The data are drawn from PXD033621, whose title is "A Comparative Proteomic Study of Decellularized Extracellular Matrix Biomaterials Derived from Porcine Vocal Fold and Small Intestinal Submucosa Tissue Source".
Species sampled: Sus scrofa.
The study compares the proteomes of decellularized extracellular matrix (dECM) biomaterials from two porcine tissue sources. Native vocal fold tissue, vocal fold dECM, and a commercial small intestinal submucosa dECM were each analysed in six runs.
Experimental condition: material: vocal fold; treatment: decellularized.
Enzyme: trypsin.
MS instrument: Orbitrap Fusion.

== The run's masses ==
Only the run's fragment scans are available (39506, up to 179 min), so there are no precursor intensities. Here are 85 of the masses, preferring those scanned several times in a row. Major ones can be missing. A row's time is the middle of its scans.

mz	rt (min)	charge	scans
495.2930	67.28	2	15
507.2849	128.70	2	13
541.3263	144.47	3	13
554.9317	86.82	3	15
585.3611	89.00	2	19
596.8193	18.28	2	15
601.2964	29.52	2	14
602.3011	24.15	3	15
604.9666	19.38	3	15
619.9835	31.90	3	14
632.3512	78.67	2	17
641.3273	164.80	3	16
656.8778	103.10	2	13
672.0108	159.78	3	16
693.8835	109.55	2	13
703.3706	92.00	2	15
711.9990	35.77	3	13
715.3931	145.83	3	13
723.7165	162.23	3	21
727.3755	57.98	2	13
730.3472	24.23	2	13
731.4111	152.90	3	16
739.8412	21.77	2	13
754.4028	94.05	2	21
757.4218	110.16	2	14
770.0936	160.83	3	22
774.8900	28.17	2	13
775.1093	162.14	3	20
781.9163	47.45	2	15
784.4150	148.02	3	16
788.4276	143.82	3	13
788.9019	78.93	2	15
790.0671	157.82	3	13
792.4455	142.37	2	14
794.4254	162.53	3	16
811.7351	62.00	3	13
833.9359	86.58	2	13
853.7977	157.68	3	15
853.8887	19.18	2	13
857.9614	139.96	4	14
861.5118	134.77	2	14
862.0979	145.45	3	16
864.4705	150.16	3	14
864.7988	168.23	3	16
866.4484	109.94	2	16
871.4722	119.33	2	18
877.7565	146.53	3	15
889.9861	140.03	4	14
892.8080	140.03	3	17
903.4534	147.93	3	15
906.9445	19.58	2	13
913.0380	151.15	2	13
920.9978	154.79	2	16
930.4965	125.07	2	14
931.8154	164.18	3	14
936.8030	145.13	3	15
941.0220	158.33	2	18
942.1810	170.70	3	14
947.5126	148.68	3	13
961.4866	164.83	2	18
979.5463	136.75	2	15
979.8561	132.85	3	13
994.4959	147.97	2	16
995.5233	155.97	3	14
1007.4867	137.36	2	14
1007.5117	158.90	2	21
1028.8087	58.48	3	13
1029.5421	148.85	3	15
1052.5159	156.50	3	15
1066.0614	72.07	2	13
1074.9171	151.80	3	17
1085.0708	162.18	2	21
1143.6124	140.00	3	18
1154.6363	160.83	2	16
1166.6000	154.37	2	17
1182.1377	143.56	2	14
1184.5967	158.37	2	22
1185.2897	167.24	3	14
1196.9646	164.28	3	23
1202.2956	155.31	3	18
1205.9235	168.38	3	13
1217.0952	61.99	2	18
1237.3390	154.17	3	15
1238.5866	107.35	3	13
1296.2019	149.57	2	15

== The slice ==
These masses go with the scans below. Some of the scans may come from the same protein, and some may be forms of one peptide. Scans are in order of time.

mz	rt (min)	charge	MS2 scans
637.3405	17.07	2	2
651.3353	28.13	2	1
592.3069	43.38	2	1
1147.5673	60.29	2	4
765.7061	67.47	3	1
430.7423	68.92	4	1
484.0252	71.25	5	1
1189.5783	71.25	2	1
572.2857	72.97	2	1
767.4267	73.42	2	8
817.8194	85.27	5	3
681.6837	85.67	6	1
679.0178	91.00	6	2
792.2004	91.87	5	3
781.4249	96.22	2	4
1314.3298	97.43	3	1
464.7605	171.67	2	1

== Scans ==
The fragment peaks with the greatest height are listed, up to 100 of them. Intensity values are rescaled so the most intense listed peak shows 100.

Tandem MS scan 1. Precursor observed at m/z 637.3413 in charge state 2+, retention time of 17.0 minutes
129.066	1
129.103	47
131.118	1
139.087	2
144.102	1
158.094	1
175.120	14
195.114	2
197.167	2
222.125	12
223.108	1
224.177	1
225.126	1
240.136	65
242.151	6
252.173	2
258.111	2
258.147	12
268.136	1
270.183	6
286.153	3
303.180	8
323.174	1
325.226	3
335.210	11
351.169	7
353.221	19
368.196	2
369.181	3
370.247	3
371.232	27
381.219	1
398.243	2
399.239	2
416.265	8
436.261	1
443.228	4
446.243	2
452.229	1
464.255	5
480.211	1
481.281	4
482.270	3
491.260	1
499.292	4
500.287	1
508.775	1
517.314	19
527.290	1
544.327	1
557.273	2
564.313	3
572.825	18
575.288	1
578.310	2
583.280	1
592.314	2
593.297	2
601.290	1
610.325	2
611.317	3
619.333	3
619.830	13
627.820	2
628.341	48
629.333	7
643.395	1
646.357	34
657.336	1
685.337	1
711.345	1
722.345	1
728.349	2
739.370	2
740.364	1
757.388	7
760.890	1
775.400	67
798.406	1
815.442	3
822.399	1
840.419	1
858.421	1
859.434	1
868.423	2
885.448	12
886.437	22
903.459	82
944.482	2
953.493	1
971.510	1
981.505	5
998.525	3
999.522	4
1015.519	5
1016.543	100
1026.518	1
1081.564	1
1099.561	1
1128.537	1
Match: EKLQEETLQR [99%]
Peak identities:
| m/z | ion |
|---|---|
| 1016.543 | y8 |
| 903.459 | y7 |
| 775.400 | y6 |
| 240.136 | b2-H2O |
| 628.341 | b5 |
| 646.357 | y5 |
| 371.232 | b3 |
| 886.437 | y7-NH3 |
| 517.314 | y4 |
| 353.221 | b3-H2O |
| 572.825 | y9²⁺ |
| 175.120 | y1 |
| 885.448 | y7-H2O |
| 258.147 | b2 |
| 416.265 | y3 |
| 303.180 | y2 |
| 629.333 | y5-NH3 |
| 242.151 | int(LQ) |
| 443.228 | y7-H2O²⁺ |
| 999.522 | y8-NH3 |
| 481.281 | b4-H2O |
| 499.292 | b4 |
| 564.313 | y9-NH3²⁺ |
| 482.270 | b4-NH3 |
| 286.153 | y2-NH3 |
| 998.525 | y8-H2O |
| 370.247 | int(KLQ) |
| 610.325 | b5-H2O |
| 258.111 | int(QE) |
| 399.239 | y3-NH3 |
| 739.370 | b6-H2O |
| 953.493 | b8-H2O |
| 971.510 | b8 |
| 1099.561 | b9 |
| 500.287 | y4-NH3 |
| 840.419 | b7-H2O |
| 508.775 | y8²⁺ |
| 158.094 | y1-NH3 |
| 1081.564 | b9-H2O |
| 858.421 | b7 |
| 452.229 | y7²⁺ |

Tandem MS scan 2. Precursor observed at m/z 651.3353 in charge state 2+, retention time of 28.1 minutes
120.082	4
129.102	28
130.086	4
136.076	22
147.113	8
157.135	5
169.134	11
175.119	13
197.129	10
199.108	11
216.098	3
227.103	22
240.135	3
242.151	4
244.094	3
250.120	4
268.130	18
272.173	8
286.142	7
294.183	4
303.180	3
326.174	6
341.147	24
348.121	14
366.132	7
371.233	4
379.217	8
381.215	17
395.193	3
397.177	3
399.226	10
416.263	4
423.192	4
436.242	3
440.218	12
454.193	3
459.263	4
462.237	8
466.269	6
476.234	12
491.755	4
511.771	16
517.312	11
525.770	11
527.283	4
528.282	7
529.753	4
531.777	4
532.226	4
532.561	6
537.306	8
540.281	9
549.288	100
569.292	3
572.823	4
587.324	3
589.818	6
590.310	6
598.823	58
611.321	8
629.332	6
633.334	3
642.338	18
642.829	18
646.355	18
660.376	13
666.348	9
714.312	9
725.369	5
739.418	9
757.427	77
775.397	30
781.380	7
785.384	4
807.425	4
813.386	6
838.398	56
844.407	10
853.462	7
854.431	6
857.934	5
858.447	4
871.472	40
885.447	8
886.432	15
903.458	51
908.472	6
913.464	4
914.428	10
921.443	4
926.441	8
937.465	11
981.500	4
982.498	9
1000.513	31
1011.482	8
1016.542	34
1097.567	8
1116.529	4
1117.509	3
Relative to scan 1, the neutral mass is about 27.99 Da heavier. The peaks in common include scan 1's y2, y3, y4, y5, y6, y7, y8 and y9²⁺. Shifted by that mass: that scan's b2 to 286.142, b3 to 399.226, b4 to 527.283.
Match: [Formyl]-EKLQEETLQR [65%]
Peak identities:
| m/z | ion |
|---|---|
| 903.458 | y7 |
| 1016.542 | y8 |
| 775.397 | y6 |
| 642.338 | precursor-H2O²⁺ |
| 642.829 | precursor-NH3²⁺ |
| 646.355 | y5 |
| 268.130 | b2-H2O |
| 381.215 | b3-H2O |
| 175.119 | y1 |
| 517.312 | y4 |
| 399.226 | b3 |
| 885.447 | y7-H2O |
| 286.142 | b2 |
| 629.332 | y5-NH3 |
| 981.500 | b8-H2O |
| 371.233 | a3 |
| 527.283 | b4 |
| 416.263 | y3 |
| 572.823 | y9²⁺ |
| 303.180 | y2 |

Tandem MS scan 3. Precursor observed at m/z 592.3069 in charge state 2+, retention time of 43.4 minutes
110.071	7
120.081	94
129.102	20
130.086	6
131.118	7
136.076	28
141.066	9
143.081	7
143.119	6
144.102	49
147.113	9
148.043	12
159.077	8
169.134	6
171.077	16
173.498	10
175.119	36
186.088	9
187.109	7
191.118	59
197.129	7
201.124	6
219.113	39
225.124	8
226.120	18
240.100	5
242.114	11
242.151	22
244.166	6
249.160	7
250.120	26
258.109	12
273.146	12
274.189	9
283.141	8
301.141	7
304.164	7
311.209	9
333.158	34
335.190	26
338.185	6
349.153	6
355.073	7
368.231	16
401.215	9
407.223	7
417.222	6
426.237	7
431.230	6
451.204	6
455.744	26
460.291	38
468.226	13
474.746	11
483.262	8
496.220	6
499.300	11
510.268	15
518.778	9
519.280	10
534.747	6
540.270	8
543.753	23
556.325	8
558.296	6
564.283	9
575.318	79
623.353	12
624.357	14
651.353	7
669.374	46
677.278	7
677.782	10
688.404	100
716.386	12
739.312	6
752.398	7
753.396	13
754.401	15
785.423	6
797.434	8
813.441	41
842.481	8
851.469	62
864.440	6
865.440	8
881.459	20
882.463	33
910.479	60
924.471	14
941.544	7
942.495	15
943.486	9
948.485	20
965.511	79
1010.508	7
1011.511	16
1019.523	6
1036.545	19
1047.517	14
Match: FANYIDK[Carboxymethyl]VR [75%]
Peak identities:
| m/z | ion |
|---|---|
| 688.404 | y5 |
| 120.081 | imm. F |
| 575.318 | y4 |
| 965.511 | y7 |
| 851.469 | y6 |
| 191.118 | a2 |
| 219.113 | b2 |
| 460.291 | y3 |
| 175.119 | y1 |
| 333.158 | b3 |
| 136.076 | imm. Y |
| 948.485 | y7-NH3 |
| 1036.545 | y8 |
| 510.268 | y8-NH3²⁺ |
| 468.226 | a4 |
| 474.746 | y7-NH3²⁺ |
| 519.280 | y8²⁺ M+1 |
| 186.088 | int(AN) |
| 274.189 | y2 |
| 518.778 | y8²⁺ |
| 483.262 | y7²⁺ |
| 426.237 | y6²⁺ |
| 496.220 | b4 |
| 1019.523 | y8-NH3 |
| 349.153 | int(ANY) |
| 558.296 | y4-NH3 |

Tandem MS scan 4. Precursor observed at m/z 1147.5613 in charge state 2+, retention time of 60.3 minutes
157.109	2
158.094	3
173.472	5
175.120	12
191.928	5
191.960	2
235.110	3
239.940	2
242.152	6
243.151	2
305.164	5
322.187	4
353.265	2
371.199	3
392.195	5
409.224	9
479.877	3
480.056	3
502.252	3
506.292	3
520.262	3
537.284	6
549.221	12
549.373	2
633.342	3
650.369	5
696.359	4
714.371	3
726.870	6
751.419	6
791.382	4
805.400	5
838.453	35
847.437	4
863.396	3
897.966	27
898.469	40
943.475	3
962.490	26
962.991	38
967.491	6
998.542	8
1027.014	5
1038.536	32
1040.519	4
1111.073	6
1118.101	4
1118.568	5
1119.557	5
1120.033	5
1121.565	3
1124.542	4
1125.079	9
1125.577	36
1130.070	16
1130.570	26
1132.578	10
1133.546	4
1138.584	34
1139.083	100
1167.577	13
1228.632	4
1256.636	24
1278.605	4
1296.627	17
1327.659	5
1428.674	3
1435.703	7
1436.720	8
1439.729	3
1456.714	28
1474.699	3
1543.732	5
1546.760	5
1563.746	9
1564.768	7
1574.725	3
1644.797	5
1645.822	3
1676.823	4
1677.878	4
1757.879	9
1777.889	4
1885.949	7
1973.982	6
Match: LQEETLQREEAESTLQSFR [99%]
Peak identities:
| m/z | ion |
|---|---|
| 1139.083 | precursor-NH3²⁺ |
| 898.469 | y15²⁺ M+1 |
| 962.991 | y16²⁺ M+1 |
| 838.453 | y7 |
| 1138.584 | precursor-H2O²⁺ |
| 1038.536 | y9 |
| 1456.714 | b12 |
| 897.966 | y15²⁺ |
| 962.490 | y16²⁺ |
| 1256.636 | b10 |
| 1296.627 | y11 |
| 1167.577 | y10 |
| 175.120 | y1 |
| 1757.879 | b15 |
| 409.224 | y3 |
| 1563.746 | y13-NH3 |
| 998.542 | b8 |
| 1885.949 | b16 |
| 1435.703 | y12-NH3 |
| 242.152 | b2 |
| 537.284 | y4 |
| 751.419 | y6 |
| 726.870 | y12²⁺ |
| 967.491 | y8 |
| 305.164 | y2-NH3 |
| 1027.014 | y17²⁺ |
| 392.195 | y3-NH3 |
| 1644.797 | b14 |
| 650.369 | y5 |
| 1543.732 | b13 |
| 1327.659 | b11 |
| 847.437 | y14²⁺ |
| 1278.605 | y11-H2O |
| 1777.889 | y15-NH3 |
| 322.187 | y2 |
| 696.359 | b6-H2O |
| 1228.632 | a10 |
| 1676.823 | y14-NH3 |
| 943.475 | b16²⁺ |
| 158.094 | y1-NH3 |
| 520.262 | y4-NH3 |
| 235.110 | int(SF) |
| 633.342 | y5-NH3 |
| 714.371 | b6 |
| 371.199 | b3 |
| 157.109 | y1-H2O |

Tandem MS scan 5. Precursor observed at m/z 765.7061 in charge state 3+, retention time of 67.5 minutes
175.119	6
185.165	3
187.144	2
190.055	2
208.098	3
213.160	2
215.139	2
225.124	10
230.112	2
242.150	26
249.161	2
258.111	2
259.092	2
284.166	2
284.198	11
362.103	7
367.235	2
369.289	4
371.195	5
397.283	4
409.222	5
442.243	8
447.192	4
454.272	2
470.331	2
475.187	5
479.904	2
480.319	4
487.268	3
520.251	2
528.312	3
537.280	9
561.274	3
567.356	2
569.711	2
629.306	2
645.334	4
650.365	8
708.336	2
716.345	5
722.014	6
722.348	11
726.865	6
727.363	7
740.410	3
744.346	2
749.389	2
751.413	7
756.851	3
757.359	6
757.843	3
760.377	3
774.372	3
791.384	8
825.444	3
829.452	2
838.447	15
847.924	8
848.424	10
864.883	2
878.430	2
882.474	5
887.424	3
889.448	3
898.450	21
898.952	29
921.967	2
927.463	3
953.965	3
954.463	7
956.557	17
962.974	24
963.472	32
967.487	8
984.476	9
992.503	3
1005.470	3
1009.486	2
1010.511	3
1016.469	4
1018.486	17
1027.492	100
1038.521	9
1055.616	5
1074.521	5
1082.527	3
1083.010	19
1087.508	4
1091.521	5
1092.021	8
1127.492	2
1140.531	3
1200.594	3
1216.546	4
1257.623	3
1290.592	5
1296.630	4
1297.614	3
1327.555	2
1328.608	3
Compared with scan 4, this peptide measures about 0.99 Da heavier. Shared peaks include scan 4's y3, y4, y5, y6, y7, y8, y9 and y12²⁺. Moved by the same mass, divided by the ion's charge: that scan's y14²⁺ to 847.924, y15²⁺ to 898.450, y16²⁺ to 962.974, y17²⁺ to 1027.492.
Match: LQEETLQ[Deamidated]REEAESTLQSFR [90%]
Peak identities:
| m/z | ion |
|---|---|
| 1027.492 | y17²⁺ |
| 963.472 | y16²⁺ M+1 |
| 898.952 | y15²⁺ M+1 |
| 242.150 | b2 |
| 962.974 | y16²⁺ |
| 898.450 | y15²⁺ |
| 1083.010 | y18-NH3²⁺ |
| 1018.486 | y17-H2O²⁺ |
| 838.447 | y7 |
| 225.124 | b2-NH3 |
| 848.424 | y14²⁺ M+1 |
| 537.280 | y4 |
| 1038.521 | y9 |
| 1092.021 | y18²⁺ M+1 |
| 847.924 | y14²⁺ |
| 791.384 | y13²⁺ |
| 967.487 | y8 |
| 650.365 | y5 |
| 954.463 | y16-NH3²⁺ |
| 727.363 | y12²⁺ M+1 |
| 751.413 | y6 |
| 726.865 | y12²⁺ |
| 175.119 | y1 |
| 409.222 | y3 |
| 1091.521 | y18²⁺ |
| 371.195 | b3 |
| 953.965 | y16-H2O²⁺ |
| 1082.527 | y18-H2O²⁺ |
| 889.448 | y15-H2O²⁺ |
| 215.139 | int(TL) |
| 629.306 | b10²⁺ |
| 520.251 | y4-NH3 |
| 259.092 | int(EE) |
| 187.144 | int(TL-CO) |
| 258.111 | int(QE) |
| 230.112 | int(QE-CO) |

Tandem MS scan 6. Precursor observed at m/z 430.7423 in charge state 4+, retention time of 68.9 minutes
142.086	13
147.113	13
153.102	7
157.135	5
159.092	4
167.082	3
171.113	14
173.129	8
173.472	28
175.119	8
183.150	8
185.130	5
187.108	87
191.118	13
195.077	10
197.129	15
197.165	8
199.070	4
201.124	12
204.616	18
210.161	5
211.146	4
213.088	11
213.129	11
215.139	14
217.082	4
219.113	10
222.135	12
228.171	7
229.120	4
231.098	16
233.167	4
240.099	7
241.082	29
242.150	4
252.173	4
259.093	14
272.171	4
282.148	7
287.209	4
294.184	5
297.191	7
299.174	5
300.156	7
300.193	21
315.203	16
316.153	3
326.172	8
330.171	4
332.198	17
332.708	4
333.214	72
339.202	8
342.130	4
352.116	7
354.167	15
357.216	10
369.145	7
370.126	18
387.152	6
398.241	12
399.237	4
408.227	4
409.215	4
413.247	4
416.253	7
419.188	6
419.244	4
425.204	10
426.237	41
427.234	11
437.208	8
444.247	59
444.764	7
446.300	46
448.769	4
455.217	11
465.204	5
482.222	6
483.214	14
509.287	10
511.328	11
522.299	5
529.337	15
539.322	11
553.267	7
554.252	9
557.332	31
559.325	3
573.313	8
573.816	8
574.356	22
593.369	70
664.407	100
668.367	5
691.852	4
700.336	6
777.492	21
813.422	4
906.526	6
Match: KVESLQEEIAFLK[Carboxymethyl]K [75%]
Peak identities:
| m/z | ion |
|---|---|
| 664.407 | y5 |
| 333.214 | y2 |
| 593.369 | y4 |
| 444.247 | b4 |
| 446.300 | y3 |
| 426.237 | precursor-H2O⁴⁺ |
| 557.332 | b5 |
| 241.082 | int(EE-H2O) |
| 777.492 | y6 |
| 300.193 | int(LK[Carboxymethyl]) |
| 332.198 | int(IAF) |
| 231.098 | int(EE-CO) |
| 315.203 | y2-H2O |
| 529.337 | a5 |
| 259.093 | int(EE) |
| 215.139 | y3-NH3²⁺ |
| 147.113 | y1 |
| 191.118 | int(AF-CO) |
| 201.124 | int(SL) |
| 539.322 | b5-H2O |
| 357.216 | b3 |
| 509.287 | y8-H2O²⁺ |
| 219.113 | int(AF) |
| 173.129 | int(SL-CO) |
| 573.816 | y9-NH3²⁺ |
| 573.313 | y9-H2O²⁺ |
| 339.202 | b3-H2O |
| 228.171 | b2 |
| 297.191 | y4²⁺ |
| 444.764 | y7-H2O²⁺ |
| 416.253 | a4 |
| 369.145 | int(QEE-H2O) |
| 906.526 | y7 |
| 387.152 | int(QEE) |
| 210.161 | b2-H2O |
| 157.135 | int(IA-CO) |
| 185.130 | int(IA) |
| 668.367 | b6-NH3 |
| 332.708 | y5²⁺ |
| 242.150 | int(LQ) |
| 211.146 | b2-NH3 |
| 217.082 | int(ES) |
| 229.120 | int(VE) |
| 199.070 | int(ES-H2O) |
| 316.153 | int(VES) |

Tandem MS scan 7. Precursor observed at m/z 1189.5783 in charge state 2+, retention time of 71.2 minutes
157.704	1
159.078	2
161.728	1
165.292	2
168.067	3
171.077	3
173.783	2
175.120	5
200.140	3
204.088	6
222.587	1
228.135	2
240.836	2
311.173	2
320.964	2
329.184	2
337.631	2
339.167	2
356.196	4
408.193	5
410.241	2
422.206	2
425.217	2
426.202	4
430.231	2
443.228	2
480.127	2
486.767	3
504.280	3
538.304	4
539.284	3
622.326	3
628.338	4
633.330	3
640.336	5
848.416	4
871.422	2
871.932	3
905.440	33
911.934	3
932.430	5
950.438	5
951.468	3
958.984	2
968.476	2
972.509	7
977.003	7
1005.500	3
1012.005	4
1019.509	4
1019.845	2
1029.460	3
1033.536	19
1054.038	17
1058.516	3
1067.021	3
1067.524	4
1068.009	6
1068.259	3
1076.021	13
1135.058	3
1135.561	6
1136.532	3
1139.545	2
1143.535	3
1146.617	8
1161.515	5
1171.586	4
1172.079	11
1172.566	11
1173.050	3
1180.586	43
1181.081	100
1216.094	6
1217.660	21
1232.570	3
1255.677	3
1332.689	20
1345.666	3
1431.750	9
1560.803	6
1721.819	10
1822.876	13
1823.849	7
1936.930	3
Match: QVQSLTC[Carboxymethyl]EVDALKGTNESLER [99%]
Peak identities:
| m/z | ion |
|---|---|
| 1181.081 | precursor-NH3²⁺ |
| 1180.586 | precursor-H2O²⁺ |
| 905.440 | y8 |
| 1217.660 | y11 |
| 1332.689 | y12 |
| 1033.536 | y9 |
| 1822.876 | y16 |
| 1076.021 | y19²⁺ |
| 1721.819 | y15 |
| 1431.750 | y13 |
| 1146.617 | y10 |
| 1560.803 | y14 |
| 640.336 | b6-NH3 |
| 1161.515 | b10 |
| 175.120 | y1 |
| 356.196 | b3 |
| 538.304 | b5-H2O |
| 1067.524 | y19-NH3²⁺ |
| 1012.005 | y18²⁺ |
| 848.416 | y7 |
| 426.202 | b4-NH3 |
| 1232.570 | b11 |
| 504.280 | y4 |
| 911.934 | y16²⁺ |
| 1029.460 | b9-NH3 |
| 633.330 | y5 |
| 1067.021 | y19-H2O²⁺ |
| 539.284 | b5-NH3 |
| 200.140 | a2 |
| 968.476 | y17²⁺ |
| 443.228 | b4 |
| 339.167 | b3-NH3 |
| 430.231 | int(QSLT) |
| 311.173 | int(QSL-H2O) |
| 425.217 | b4-H2O |
| 228.135 | b2 |
| 329.184 | int(QSL) |
| 159.078 | int(GT) |

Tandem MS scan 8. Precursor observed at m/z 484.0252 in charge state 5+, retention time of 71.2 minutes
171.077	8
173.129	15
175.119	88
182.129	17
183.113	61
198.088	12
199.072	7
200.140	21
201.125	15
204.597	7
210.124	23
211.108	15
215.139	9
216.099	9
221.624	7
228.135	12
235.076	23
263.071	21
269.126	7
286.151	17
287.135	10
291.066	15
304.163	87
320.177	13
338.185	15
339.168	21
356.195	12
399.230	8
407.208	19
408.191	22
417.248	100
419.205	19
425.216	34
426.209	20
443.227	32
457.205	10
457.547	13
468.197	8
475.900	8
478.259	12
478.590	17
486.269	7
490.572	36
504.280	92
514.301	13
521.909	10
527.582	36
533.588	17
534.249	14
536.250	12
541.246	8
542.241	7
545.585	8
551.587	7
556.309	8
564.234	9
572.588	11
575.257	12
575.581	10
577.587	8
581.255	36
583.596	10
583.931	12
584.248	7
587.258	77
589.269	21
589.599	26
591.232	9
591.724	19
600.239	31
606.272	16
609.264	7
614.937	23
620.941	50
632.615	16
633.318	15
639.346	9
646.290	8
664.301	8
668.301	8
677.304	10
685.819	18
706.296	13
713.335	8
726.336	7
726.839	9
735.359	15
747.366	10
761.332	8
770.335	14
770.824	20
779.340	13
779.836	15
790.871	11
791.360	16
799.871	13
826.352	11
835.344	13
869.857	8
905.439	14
Match: no reliable match

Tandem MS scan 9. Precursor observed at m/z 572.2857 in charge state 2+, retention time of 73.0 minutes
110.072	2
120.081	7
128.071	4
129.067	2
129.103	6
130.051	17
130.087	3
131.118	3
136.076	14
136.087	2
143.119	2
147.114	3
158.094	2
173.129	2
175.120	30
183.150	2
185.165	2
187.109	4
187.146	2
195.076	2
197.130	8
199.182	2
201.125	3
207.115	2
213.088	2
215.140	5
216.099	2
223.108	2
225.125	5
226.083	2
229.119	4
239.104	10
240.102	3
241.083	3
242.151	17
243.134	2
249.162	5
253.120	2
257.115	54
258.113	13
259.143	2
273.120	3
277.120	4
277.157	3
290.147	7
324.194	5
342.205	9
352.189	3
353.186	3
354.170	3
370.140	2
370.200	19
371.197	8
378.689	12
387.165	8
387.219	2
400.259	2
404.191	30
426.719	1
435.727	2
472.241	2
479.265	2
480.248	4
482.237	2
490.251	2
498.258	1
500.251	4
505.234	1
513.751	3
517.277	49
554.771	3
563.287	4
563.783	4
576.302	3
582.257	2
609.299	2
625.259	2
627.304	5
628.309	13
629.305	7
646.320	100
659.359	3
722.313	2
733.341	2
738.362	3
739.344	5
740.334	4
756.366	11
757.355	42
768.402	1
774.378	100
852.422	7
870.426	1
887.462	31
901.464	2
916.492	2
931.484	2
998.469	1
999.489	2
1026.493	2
Match: [Formyl]-VELQELNDR [85%]
Peak identities:
| m/z | ion |
|---|---|
| 774.378 | y6 |
| 646.320 | y5 |
| 257.115 | b2 |
| 517.277 | y4 |
| 757.355 | y6-NH3 |
| 887.462 | y7 |
| 175.120 | y1 |
| 404.191 | y3 |
| 370.200 | b3 |
| 242.151 | int(LQ) |
| 628.309 | y5-H2O |
| 378.689 | y6-H2O²⁺ |
| 756.366 | y6-H2O |
| 239.104 | b2-H2O |
| 342.205 | a3 |
| 387.165 | y3-NH3 |
| 371.197 | int(ELQ) |
| 290.147 | y2 |
| 225.125 | int(EL-H2O) |
| 627.304 | b5 |
| 215.140 | int(EL-CO) |
| 128.071 | b1 |
| 480.248 | b4-H2O |
| 563.287 | precursor-H2O²⁺ |
| 229.119 | a2 |
| 500.251 | y4-NH3 |
| 353.186 | int(ELQ-H2O) |
| 352.189 | b3-H2O |
| 273.120 | y2-NH3 |
| 243.134 | int(EL) |
| 158.094 | y1-NH3 |
| 259.143 | y4²⁺ |
| 999.489 | y8-NH3 |
| 498.258 | b4 |

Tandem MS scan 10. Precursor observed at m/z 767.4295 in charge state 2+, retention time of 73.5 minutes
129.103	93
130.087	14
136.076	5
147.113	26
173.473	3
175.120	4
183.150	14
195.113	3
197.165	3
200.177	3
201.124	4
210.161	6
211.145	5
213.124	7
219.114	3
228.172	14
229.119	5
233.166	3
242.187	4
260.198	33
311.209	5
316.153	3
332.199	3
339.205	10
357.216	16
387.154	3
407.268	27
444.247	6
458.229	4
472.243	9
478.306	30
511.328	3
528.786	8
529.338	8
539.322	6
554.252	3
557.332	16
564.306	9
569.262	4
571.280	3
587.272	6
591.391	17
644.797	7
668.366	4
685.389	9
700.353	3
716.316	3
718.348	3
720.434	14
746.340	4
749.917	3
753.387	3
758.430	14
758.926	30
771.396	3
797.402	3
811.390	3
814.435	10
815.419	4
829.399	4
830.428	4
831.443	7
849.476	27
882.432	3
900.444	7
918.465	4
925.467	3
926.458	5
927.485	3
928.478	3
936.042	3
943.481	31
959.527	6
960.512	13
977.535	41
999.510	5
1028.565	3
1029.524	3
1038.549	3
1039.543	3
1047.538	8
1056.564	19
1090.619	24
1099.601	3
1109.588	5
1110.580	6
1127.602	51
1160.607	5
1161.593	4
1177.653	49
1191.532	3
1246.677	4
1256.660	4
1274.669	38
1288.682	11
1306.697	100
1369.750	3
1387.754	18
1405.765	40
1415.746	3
Match: KVESLQEEIAFLK [99%]
Peak identities:
| m/z | ion |
|---|---|
| 1306.697 | y11 |
| 129.103 | y1-H2O |
| 1127.602 | b10 |
| 1177.653 | y10 |
| 977.535 | y8 |
| 1405.765 | y12 |
| 1274.669 | b11 |
| 260.198 | y2 |
| 943.481 | b8 |
| 478.306 | y4 |
| 758.926 | precursor-NH3²⁺ |
| 849.476 | y7 |
| 407.268 | y3 |
| 147.113 | y1 |
| 1090.619 | y9 |
| 1056.564 | b9 |
| 1387.754 | b12 |
| 591.391 | y5 |
| 357.216 | b3 |
| 557.332 | b5 |
| 228.172 | b2 |
| 130.087 | y1-NH3 |
| 720.434 | y6 |
| 758.430 | precursor-H2O²⁺ |
| 960.512 | y8-NH3 |
| 1288.682 | y11-H2O |
| 814.435 | b7 |
| 339.205 | b3-H2O |
| 472.243 | b8²⁺ |
| 685.389 | b6 |
| 564.306 | b10²⁺ |
| 528.786 | b9²⁺ |
| 529.338 | a5 |
| 959.527 | y8-H2O |
| 539.322 | b5-H2O |
| 444.247 | b4 |
| 1110.580 | b10-NH3 |
| 210.161 | b2-H2O |
| 926.458 | b8-NH3 |
| 1109.588 | b10-H2O |
| 211.145 | b2-NH3 |
| 229.119 | int(VE) |
| 1256.660 | b11-H2O |
| 458.229 | int(ESLQ) |
| 242.187 | y2-H2O |
| 201.124 | int(SL) |
| 668.366 | b6-NH3 |
| 1246.677 | a11 |
| 925.467 | b8-H2O |
| 1369.750 | b12-H2O |
| 1028.565 | a9 |
| 1099.601 | a10 |
| 1039.543 | b9-NH3 |
| 1038.549 | b9-H2O |
| 200.177 | a2 |
| 332.199 | int(IAF) |
| 387.154 | int(QEE) |
| 316.153 | int(VES) |
| 797.402 | b7-NH3 |
| 219.114 | int(AF) |

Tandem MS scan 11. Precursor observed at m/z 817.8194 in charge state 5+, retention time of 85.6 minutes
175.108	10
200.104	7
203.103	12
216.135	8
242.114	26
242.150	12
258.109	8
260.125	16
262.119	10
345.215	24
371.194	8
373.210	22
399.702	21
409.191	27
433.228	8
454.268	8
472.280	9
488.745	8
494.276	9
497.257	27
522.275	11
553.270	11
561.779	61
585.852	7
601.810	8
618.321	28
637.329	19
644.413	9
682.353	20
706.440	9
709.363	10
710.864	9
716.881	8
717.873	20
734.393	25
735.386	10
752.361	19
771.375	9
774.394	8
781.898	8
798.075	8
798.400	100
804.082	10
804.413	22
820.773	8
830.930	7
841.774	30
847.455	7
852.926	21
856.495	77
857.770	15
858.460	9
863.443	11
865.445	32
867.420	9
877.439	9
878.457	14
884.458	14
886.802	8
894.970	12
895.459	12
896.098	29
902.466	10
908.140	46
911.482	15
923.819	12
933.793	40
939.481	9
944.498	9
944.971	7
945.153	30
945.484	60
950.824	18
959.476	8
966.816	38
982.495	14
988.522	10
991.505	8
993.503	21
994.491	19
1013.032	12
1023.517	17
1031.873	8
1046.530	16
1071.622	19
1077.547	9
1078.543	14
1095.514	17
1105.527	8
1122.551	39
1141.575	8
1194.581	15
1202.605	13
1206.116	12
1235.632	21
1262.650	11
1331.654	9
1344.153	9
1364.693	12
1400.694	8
Match: KLHDEEIQELQAQIQEQHVQIDM[Oxidation]DVSKPDLTAALR [99%]
Peak identities:
| m/z | ion |
|---|---|
| 856.495 | y8 |
| 561.779 | b9²⁺ |
| 908.140 | y24³⁺ |
| 1122.551 | b9 |
| 865.445 | b7 |
| 841.774 | y22³⁺ |
| 618.321 | b10²⁺ |
| 497.257 | b8²⁺ |
| 804.413 | y21³⁺ M+1 |
| 993.503 | b8 |
| 1235.632 | b10 |
| 682.353 | b11²⁺ |
| 717.873 | b12²⁺ |
| 1071.622 | y10 |
| 752.361 | b6 |
| 950.824 | y25³⁺ |
| 884.458 | y23³⁺ |
| 894.970 | y16²⁺ |
| 1013.032 | y18²⁺ |
| 553.270 | b9-NH3²⁺ |
| 709.363 | b12-NH3²⁺ |
| 804.082 | y21³⁺ |
| 902.466 | b15²⁺ |
| 988.522 | y26³⁺ |
| 494.276 | b4 |
| 644.413 | y6 |
| 944.498 | y17²⁺ |
| 488.745 | b8-NH3²⁺ |
| 1105.527 | b9-NH3 |
| 433.228 | b7²⁺ |
| 1141.575 | y20²⁺ |
| 716.881 | y13²⁺ |
| 371.194 | int(EIQ) |
| 454.268 | int(KPDL) |
| 781.898 | b13²⁺ |
| 1400.694 | b23²⁺ |
| 774.394 | y14²⁺ |
| 585.852 | y11²⁺ |
| 830.930 | y15²⁺ |

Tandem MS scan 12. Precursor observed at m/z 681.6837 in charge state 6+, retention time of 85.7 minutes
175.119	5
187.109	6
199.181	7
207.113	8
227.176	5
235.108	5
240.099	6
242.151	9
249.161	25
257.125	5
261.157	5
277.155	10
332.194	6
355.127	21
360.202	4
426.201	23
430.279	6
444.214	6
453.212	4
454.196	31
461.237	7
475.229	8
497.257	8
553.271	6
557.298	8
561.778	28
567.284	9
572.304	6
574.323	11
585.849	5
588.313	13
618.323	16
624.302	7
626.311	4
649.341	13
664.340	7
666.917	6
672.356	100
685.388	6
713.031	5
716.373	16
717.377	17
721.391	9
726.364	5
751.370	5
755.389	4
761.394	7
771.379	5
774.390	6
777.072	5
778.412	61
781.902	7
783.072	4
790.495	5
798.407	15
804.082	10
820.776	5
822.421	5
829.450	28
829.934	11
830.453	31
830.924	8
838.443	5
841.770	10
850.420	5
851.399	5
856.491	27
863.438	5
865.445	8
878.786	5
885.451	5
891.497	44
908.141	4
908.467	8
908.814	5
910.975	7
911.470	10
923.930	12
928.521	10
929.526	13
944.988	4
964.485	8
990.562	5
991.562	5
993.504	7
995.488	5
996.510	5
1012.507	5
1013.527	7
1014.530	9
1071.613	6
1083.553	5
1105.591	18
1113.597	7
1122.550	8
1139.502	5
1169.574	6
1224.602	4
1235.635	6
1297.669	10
The same neutral mass as scan 11, at another charge and at about the same time. The peaks in common include scan 11's y8, y10, y11²⁺, y14²⁺, y15²⁺, y21³⁺, y22³⁺ and y24³⁺.
Match: KLHDEEIQELQAQIQEQHVQIDM[Oxidation]DVSKPDLTAALR [90%]
Peak identities:
| m/z | ion |
|---|---|
| 561.778 | b9²⁺ |
| 856.491 | y8 |
| 618.323 | b10²⁺ |
| 829.934 | b14-NH3²⁺ |
| 841.770 | y22³⁺ |
| 804.082 | y21³⁺ |
| 1122.550 | b9 |
| 497.257 | b8²⁺ |
| 865.445 | b7 |
| 830.924 | y15²⁺ |
| 781.902 | b13²⁺ |
| 993.504 | b8 |
| 761.394 | y20³⁺ |
| 1071.613 | y10 |
| 553.271 | b9-NH3²⁺ |
| 774.390 | y14²⁺ |
| 1235.635 | b10 |
| 430.279 | y4 |
| 175.119 | y1 |
| 838.443 | b14²⁺ |
| 585.849 | y11²⁺ |
| 822.421 | y15-NH3²⁺ |
| 908.141 | y24³⁺ |
Likely also present: ILTATVDNANVVLQIDNAR [z=3] - b2 227.176, y3 360.202, y4 475.229, y5 588.313, y6 716.373, y8 928.521, b10 1013.527

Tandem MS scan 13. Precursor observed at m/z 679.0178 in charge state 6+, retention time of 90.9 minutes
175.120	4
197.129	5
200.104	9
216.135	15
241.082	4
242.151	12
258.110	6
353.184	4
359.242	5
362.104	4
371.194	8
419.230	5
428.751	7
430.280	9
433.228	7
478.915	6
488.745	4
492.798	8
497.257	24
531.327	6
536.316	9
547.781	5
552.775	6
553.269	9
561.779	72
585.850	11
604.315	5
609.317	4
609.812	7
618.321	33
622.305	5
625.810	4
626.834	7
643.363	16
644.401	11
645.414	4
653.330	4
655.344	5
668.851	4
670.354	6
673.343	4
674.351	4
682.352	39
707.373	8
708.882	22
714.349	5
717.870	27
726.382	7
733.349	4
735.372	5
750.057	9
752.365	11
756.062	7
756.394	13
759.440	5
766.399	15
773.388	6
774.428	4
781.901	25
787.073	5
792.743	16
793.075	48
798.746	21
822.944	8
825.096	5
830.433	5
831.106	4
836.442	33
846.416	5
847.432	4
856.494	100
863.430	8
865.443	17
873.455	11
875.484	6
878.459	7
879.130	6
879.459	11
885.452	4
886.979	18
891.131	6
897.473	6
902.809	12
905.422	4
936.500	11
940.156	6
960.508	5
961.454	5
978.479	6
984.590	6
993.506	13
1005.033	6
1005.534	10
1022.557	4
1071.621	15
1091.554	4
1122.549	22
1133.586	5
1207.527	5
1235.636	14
Relative to scan 12, the neutral mass is about 16.00 Da lighter. Recurring here: scan 12's b10, b10²⁺, b13²⁺, y1, y4, y8, y10 and y11²⁺. Shifted by that mass, divided by the ion's charge: that scan's y14²⁺ to 766.399, y15²⁺ to 822.944, y20³⁺ to 756.062, y21³⁺ to 798.746, y22³⁺ to 836.442.
Match: KLHDEEIQELQAQIQEQHVQIDMDVSKPDLTAALR [99%]
Peak identities:
| m/z | ion |
|---|---|
| 856.494 | y8 |
| 561.779 | b9²⁺ |
| 682.352 | b11²⁺ |
| 618.321 | b10²⁺ |
| 836.442 | y22³⁺ |
| 717.870 | b12²⁺ |
| 781.901 | b13²⁺ |
| 497.257 | b8²⁺ |
| 1122.549 | b9 |
| 708.882 | y13²⁺ |
| 798.746 | y21³⁺ |
| 865.443 | b7 |
| 643.363 | y12²⁺ |
| 1071.621 | y10 |
| 766.399 | y14²⁺ |
| 216.135 | int(SK) |
| 1235.636 | b10 |
| 993.506 | b8 |
| 756.394 | y20³⁺ M+1 |
| 902.809 | y24³⁺ |
| 242.151 | int(IQ) |
| 936.500 | y17²⁺ |
| 585.850 | y11²⁺ |
| 752.365 | b6 |
| 879.459 | y23³⁺ M+1 |
| 1005.534 | y18²⁺ M+1 |
| 536.316 | y10²⁺ |
| 553.269 | b9-NH3²⁺ |
| 200.104 | int(QA) |
| 430.280 | y4 |
| 492.798 | y9²⁺ |
| 822.944 | y15²⁺ |
| 371.194 | int(EIQ) |
| 756.062 | y20³⁺ |
| 433.228 | b7²⁺ |
| 878.459 | y16-NH3²⁺ |
| 609.812 | b10-NH3²⁺ |
| 428.751 | y8²⁺ |
| 670.354 | y18³⁺ |
| 531.327 | y5 |
| 984.590 | y9 |
| 478.915 | b12³⁺ |
| 1005.033 | y18²⁺ |
| 552.775 | b9-H2O²⁺ |
| 258.110 | int(QE) |
| 879.130 | y23³⁺ |
| 773.388 | b13-NH3²⁺ |
| 759.440 | y7 |
| 359.242 | y3 |
| 1133.586 | y20²⁺ |
| 362.104 | int(DMD) |
| 609.317 | b10-H2O²⁺ |
| 847.432 | b7-H2O |
| 353.184 | int(EIQ-H2O) |
| 488.745 | b8-NH3²⁺ |
| 175.120 | y1 |
| 673.343 | b11-H2O²⁺ |

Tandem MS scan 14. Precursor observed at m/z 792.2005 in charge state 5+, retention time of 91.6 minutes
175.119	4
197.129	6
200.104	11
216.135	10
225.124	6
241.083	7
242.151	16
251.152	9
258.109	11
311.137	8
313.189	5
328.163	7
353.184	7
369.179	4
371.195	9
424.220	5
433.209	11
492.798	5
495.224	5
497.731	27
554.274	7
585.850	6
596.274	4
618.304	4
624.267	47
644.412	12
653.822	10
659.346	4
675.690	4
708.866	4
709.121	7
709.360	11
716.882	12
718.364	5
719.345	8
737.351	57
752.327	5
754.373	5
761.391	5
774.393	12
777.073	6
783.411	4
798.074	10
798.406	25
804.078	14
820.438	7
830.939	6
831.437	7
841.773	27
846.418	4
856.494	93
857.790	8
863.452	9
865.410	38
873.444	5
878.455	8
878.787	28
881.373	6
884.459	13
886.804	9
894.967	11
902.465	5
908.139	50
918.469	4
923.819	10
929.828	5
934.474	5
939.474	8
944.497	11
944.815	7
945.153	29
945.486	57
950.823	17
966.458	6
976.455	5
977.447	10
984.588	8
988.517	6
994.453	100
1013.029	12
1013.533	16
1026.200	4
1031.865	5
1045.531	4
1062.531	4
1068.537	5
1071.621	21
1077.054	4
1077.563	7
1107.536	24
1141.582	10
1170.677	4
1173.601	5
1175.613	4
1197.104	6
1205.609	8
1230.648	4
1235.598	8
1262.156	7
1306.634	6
Relative to scan 12, this peptide measures about 128.09 Da lighter. Recurring here: scan 12's y1, y8, y10, y11²⁺, y15²⁺, y20³⁺, y22³⁺ and y24³⁺. Moved by the same mass, divided by the ion's charge: scan 12's b7 to 737.351 (b6 here), b8 to 865.410 (b7 here), b8²⁺ to 433.209 (b7²⁺ here), b9 to 994.453 (b8 here), b9²⁺ to 497.731 (b8²⁺ here).
Match: LHDEEIQELQAQIQEQHVQIDM[Oxidation]DVSKPDLTAALR [99%]
Peak identities:
| m/z | ion |
|---|---|
| 994.453 | b8 |
| 856.494 | y8 |
| 737.351 | b6 |
| 908.139 | y24³⁺ |
| 624.267 | b5 |
| 865.410 | b7 |
| 497.731 | b8²⁺ |
| 841.773 | y22³⁺ |
| 1107.536 | b9 |
| 1071.621 | y10 |
| 950.823 | y25³⁺ |
| 1013.533 | y18²⁺ M+1 |
| 242.151 | int(IQ) |
| 804.078 | b20³⁺ |
| 884.459 | y23³⁺ |
| 644.412 | y6 |
| 716.882 | y13²⁺ |
| 1013.029 | y18²⁺ |
| 774.393 | b13²⁺ |
| 944.497 | y17²⁺ |
| 433.209 | b7²⁺ |
| 258.109 | int(QE) |
| 200.104 | int(QA) |
| 709.360 | a6 |
| 894.967 | y16²⁺ |
| 216.135 | int(SK) |
| 1141.582 | y20²⁺ |
| 653.822 | b11²⁺ |
| 371.195 | int(EIQ) |
| 251.152 | b2 |
| 1205.609 | b20²⁺ |
| 1235.598 | b10 |
| 719.345 | b6-H2O |
| 984.588 | y9 |
| 554.274 | b9²⁺ |
| 1077.563 | y19²⁺ M+1 |
| 1262.156 | y22²⁺ |
| 328.163 | int(QAQ) |
| 353.184 | int(EIQ-H2O) |
| 831.437 | y15²⁺ M+1 |
| 988.517 | y26³⁺ |
| 966.458 | a8 |
| 585.850 | y11²⁺ |
| 1306.634 | b11 |
| 830.939 | y15²⁺ |
| 1197.104 | b20-NH3²⁺ |
| 761.391 | y20³⁺ |
| 495.224 | b4 |
| 492.798 | y9²⁺ |
| 313.189 | int(LQA) |
| 675.690 | y18³⁺ |
| 369.179 | b6²⁺ |
| 1077.054 | y19²⁺ |
| 596.274 | a5 |
| 618.304 | b10²⁺ |
| 175.119 | y1 |

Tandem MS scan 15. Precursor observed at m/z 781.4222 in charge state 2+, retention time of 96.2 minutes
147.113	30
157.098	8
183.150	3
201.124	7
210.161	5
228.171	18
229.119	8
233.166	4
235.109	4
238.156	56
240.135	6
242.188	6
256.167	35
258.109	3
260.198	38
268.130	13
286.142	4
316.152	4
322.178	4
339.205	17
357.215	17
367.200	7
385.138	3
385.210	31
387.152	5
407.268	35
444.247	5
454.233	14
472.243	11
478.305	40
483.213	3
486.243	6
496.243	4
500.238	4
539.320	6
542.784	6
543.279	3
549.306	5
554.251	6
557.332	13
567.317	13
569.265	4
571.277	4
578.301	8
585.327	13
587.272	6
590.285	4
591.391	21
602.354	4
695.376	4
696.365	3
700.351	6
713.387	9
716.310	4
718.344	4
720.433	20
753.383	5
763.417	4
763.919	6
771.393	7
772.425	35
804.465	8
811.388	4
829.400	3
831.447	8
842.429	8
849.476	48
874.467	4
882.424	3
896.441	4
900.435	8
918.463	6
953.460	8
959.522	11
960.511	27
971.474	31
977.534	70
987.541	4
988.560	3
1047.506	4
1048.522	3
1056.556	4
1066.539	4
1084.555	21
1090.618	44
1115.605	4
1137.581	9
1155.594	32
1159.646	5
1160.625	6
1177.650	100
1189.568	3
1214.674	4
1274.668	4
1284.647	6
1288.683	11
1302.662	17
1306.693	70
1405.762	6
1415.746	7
Compared with scan 10, this peptide measures about 27.99 Da heavier. Shared peaks include that scan's y5, y6, y7, y8, y9, y10, y11 and y12. Shifted by that mass: scan 10's b3 to 385.210, b4 to 472.243, b5 to 585.327, b6 to 713.387, b7 to 842.429.
Match: [Formyl]-KVESLQEEIAFLK [90%]
Peak identities:
| m/z | ion |
|---|---|
| 1177.650 | y10 |
| 977.534 | y8 |
| 1306.693 | y11 |
| 238.156 | b2-H2O |
| 849.476 | y7 |
| 1090.618 | y9 |
| 478.305 | y4 |
| 260.198 | y2 |
| 256.167 | b2 |
| 407.268 | y3 |
| 772.425 | precursor-H2O²⁺ |
| 1155.594 | b10 |
| 971.474 | b8 |
| 385.210 | b3 |
| 147.113 | y1 |
| 960.511 | y8-NH3 |
| 591.391 | y5 |
| 1084.555 | b9 |
| 720.433 | y6 |
| 228.171 | a2 |
| 1302.662 | b11 |
| 357.215 | a3 |
| 454.233 | b4-H2O |
| 557.332 | a5 |
| 585.327 | b5 |
| 567.317 | b5-H2O |
| 1288.683 | y11-H2O |
| 472.243 | b4 |
| 959.522 | y8-H2O |
| 713.387 | b6 |
| 1137.581 | b10-H2O |
| 229.119 | int(VE) |
| 157.098 | b1 |
| 842.429 | b7 |
| 578.301 | b10²⁺ |
| 953.460 | b8-H2O |
| 367.200 | b3-H2O |
| 1415.746 | b12 |
| 201.124 | int(SL) |
| 486.243 | b8²⁺ |
| 1160.625 | y10-NH3 |
| 1284.647 | b11-H2O |
| 542.784 | b9²⁺ |
| 1405.762 | y12 |
| 242.188 | y2-H2O |
| 387.152 | int(QEE) |
| 1159.646 | y10-H2O |
| 444.247 | a4 |
| 1066.539 | b9-H2O |
| 500.238 | int(LQEE) |
| 1274.668 | a11 |
| 1056.556 | a9 |
| 695.376 | b6-H2O |
| 316.152 | int(VES) |
| 258.109 | int(QE) |
| 696.365 | b6-NH3 |

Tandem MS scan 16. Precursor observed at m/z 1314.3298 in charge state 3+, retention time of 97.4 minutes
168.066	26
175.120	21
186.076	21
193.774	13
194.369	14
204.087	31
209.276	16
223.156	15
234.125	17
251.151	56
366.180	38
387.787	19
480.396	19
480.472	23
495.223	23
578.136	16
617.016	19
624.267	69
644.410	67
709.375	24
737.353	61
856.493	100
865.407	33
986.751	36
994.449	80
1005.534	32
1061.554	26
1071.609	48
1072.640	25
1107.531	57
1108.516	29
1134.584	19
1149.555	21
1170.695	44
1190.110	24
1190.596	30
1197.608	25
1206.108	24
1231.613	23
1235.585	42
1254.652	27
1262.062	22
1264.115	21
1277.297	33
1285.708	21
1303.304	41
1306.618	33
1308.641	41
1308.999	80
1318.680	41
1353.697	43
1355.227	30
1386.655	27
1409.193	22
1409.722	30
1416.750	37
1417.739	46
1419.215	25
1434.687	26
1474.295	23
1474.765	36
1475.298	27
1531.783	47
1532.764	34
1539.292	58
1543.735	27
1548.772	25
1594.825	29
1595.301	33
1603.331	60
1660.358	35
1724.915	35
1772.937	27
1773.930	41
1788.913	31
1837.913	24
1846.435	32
Relative to scan 14, this peptide measures about 16.00 Da lighter. Recurring here: scan 14's b8, b9, b10, b11, y1, y6, y8 and y10.
Match: LHDEEIQELQAQIQEQHVQIDMDVSKPDLTAALR [99%]
Peak identities:
| m/z | ion |
|---|---|
| 856.493 | y8 |
| 994.449 | b8 |
| 624.267 | b5 |
| 644.410 | y6 |
| 737.353 | b6 |
| 1107.531 | b9 |
| 251.151 | b2 |
| 1071.609 | y10 |
| 1531.783 | y14 |
| 1417.739 | y25²⁺ |
| 1170.695 | y11 |
| 1353.697 | y24²⁺ |
| 1235.585 | b10 |
| 1308.641 | precursor-NH3³⁺ |
| 1773.930 | y16 M+1 |
| 366.180 | b3 |
| 1416.750 | y13 |
| 1306.618 | b11 |
| 865.407 | b7 |
| 1772.937 | y16 |
| 1434.687 | b12 |
| 1197.608 | y21²⁺ |
| 495.223 | b4 |
| 1474.295 | y26²⁺ |
| 1409.193 | y25-NH3²⁺ |
| 1285.708 | y12 |
| 175.120 | y1 |
| 223.156 | a2 |

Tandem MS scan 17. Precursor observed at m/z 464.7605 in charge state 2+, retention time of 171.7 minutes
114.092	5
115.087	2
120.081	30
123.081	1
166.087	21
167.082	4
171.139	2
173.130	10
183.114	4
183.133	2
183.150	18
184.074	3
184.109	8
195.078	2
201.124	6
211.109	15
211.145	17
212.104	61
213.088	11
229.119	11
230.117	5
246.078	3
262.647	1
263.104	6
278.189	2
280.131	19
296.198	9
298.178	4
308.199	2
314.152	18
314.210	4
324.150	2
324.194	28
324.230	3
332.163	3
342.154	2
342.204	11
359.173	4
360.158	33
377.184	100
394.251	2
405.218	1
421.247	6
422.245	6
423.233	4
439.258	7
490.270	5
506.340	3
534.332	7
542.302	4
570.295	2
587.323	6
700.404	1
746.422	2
Match: [Formyl]-ISLPLPNF [45%]; else IS[Formyl]LPLPNF [45%]
Peak identities, assuming the first:
| m/z | ion |
|---|---|
| 377.184 | y3 |
| 212.104 | int(PN) |
| 360.158 | y3-NH3 |
| 120.081 | imm. F |
| 324.194 | b3-H2O |
| 166.087 | y1 |
| 280.131 | y2 |
| 183.150 | int(LP-CO) |
| 211.145 | int(LP) |
| 211.109 | b2-H2O |
| 342.204 | b3 |
| 229.119 | b2 |
| 184.109 | int(PN-CO) |
| 534.332 | b5-H2O |
| 439.258 | b4 |
| 587.323 | y5 |
| 263.104 | y2-NH3 |
| 421.247 | b4-H2O |
| 422.245 | int(PLPN) |
| 201.124 | a2 |
| 490.270 | y4 |
| 114.092 | a1 |
| 359.173 | y3-H2O |
| 314.210 | a3 |
| 298.178 | int(SLP) |
| 324.230 | int(LPL) |
| 570.295 | y5-NH3 |
| 308.199 | int(PLP) |
| 700.404 | y6 |

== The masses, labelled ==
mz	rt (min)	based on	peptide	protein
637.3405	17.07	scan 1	EKLQEETLQR	VIM
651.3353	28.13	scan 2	[Formyl]-EKLQEETLQR (uncertain)	VIM, if the peptide is right
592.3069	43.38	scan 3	FANYIDK[Carboxymethyl]VR (uncertain)	VIM, if the peptide is right
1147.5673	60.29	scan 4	LQEETLQREEAESTLQSFR	VIM
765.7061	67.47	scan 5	LQEETLQ[Deamidated]REEAESTLQSFR	VIM
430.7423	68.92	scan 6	KVESLQEEIAFLK[Carboxymethyl]K (uncertain)	VIM, if the peptide is right
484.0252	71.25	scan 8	no label	-
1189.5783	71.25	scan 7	QVQSLTC[Carboxymethyl]EVDALKGTNESLER	VIM
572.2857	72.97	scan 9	[Formyl]-VELQELNDR	VIM (or a close relative)
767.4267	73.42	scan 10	KVESLQEEIAFLK	VIM
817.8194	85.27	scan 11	KLHDEEIQELQAQIQEQHVQIDM[Oxidation]DVSKPDLTAALR	VIM
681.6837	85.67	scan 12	KLHDEEIQELQAQIQEQHVQIDM[Oxidation]DVSKPDLTAALR	VIM
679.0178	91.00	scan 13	KLHDEEIQELQAQIQEQHVQIDMDVSKPDLTAALR	VIM
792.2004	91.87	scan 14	LHDEEIQELQAQIQEQHVQIDM[Oxidation]DVSKPDLTAALR	VIM
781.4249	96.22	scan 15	[Formyl]-KVESLQEEIAFLK	VIM
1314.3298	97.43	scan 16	LHDEEIQELQAQIQEQHVQIDMDVSKPDLTAALR	VIM
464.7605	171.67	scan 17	[Formyl]-ISLPLPNF (site uncertain)	VIM

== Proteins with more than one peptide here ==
- Scans 1, 4, 5, 7, 9, 10, 11, 12, 13, 14, 15, 16 and 17: 8 peptides of Vimentin (VIM, P02543). These scans cover residues 105-113, 187-207, 223-270, 322-342 and 411-418 of its 466 residues. 1 of the peptides could also come from a close relative. Scans 2, 3 and 6 may belong here too.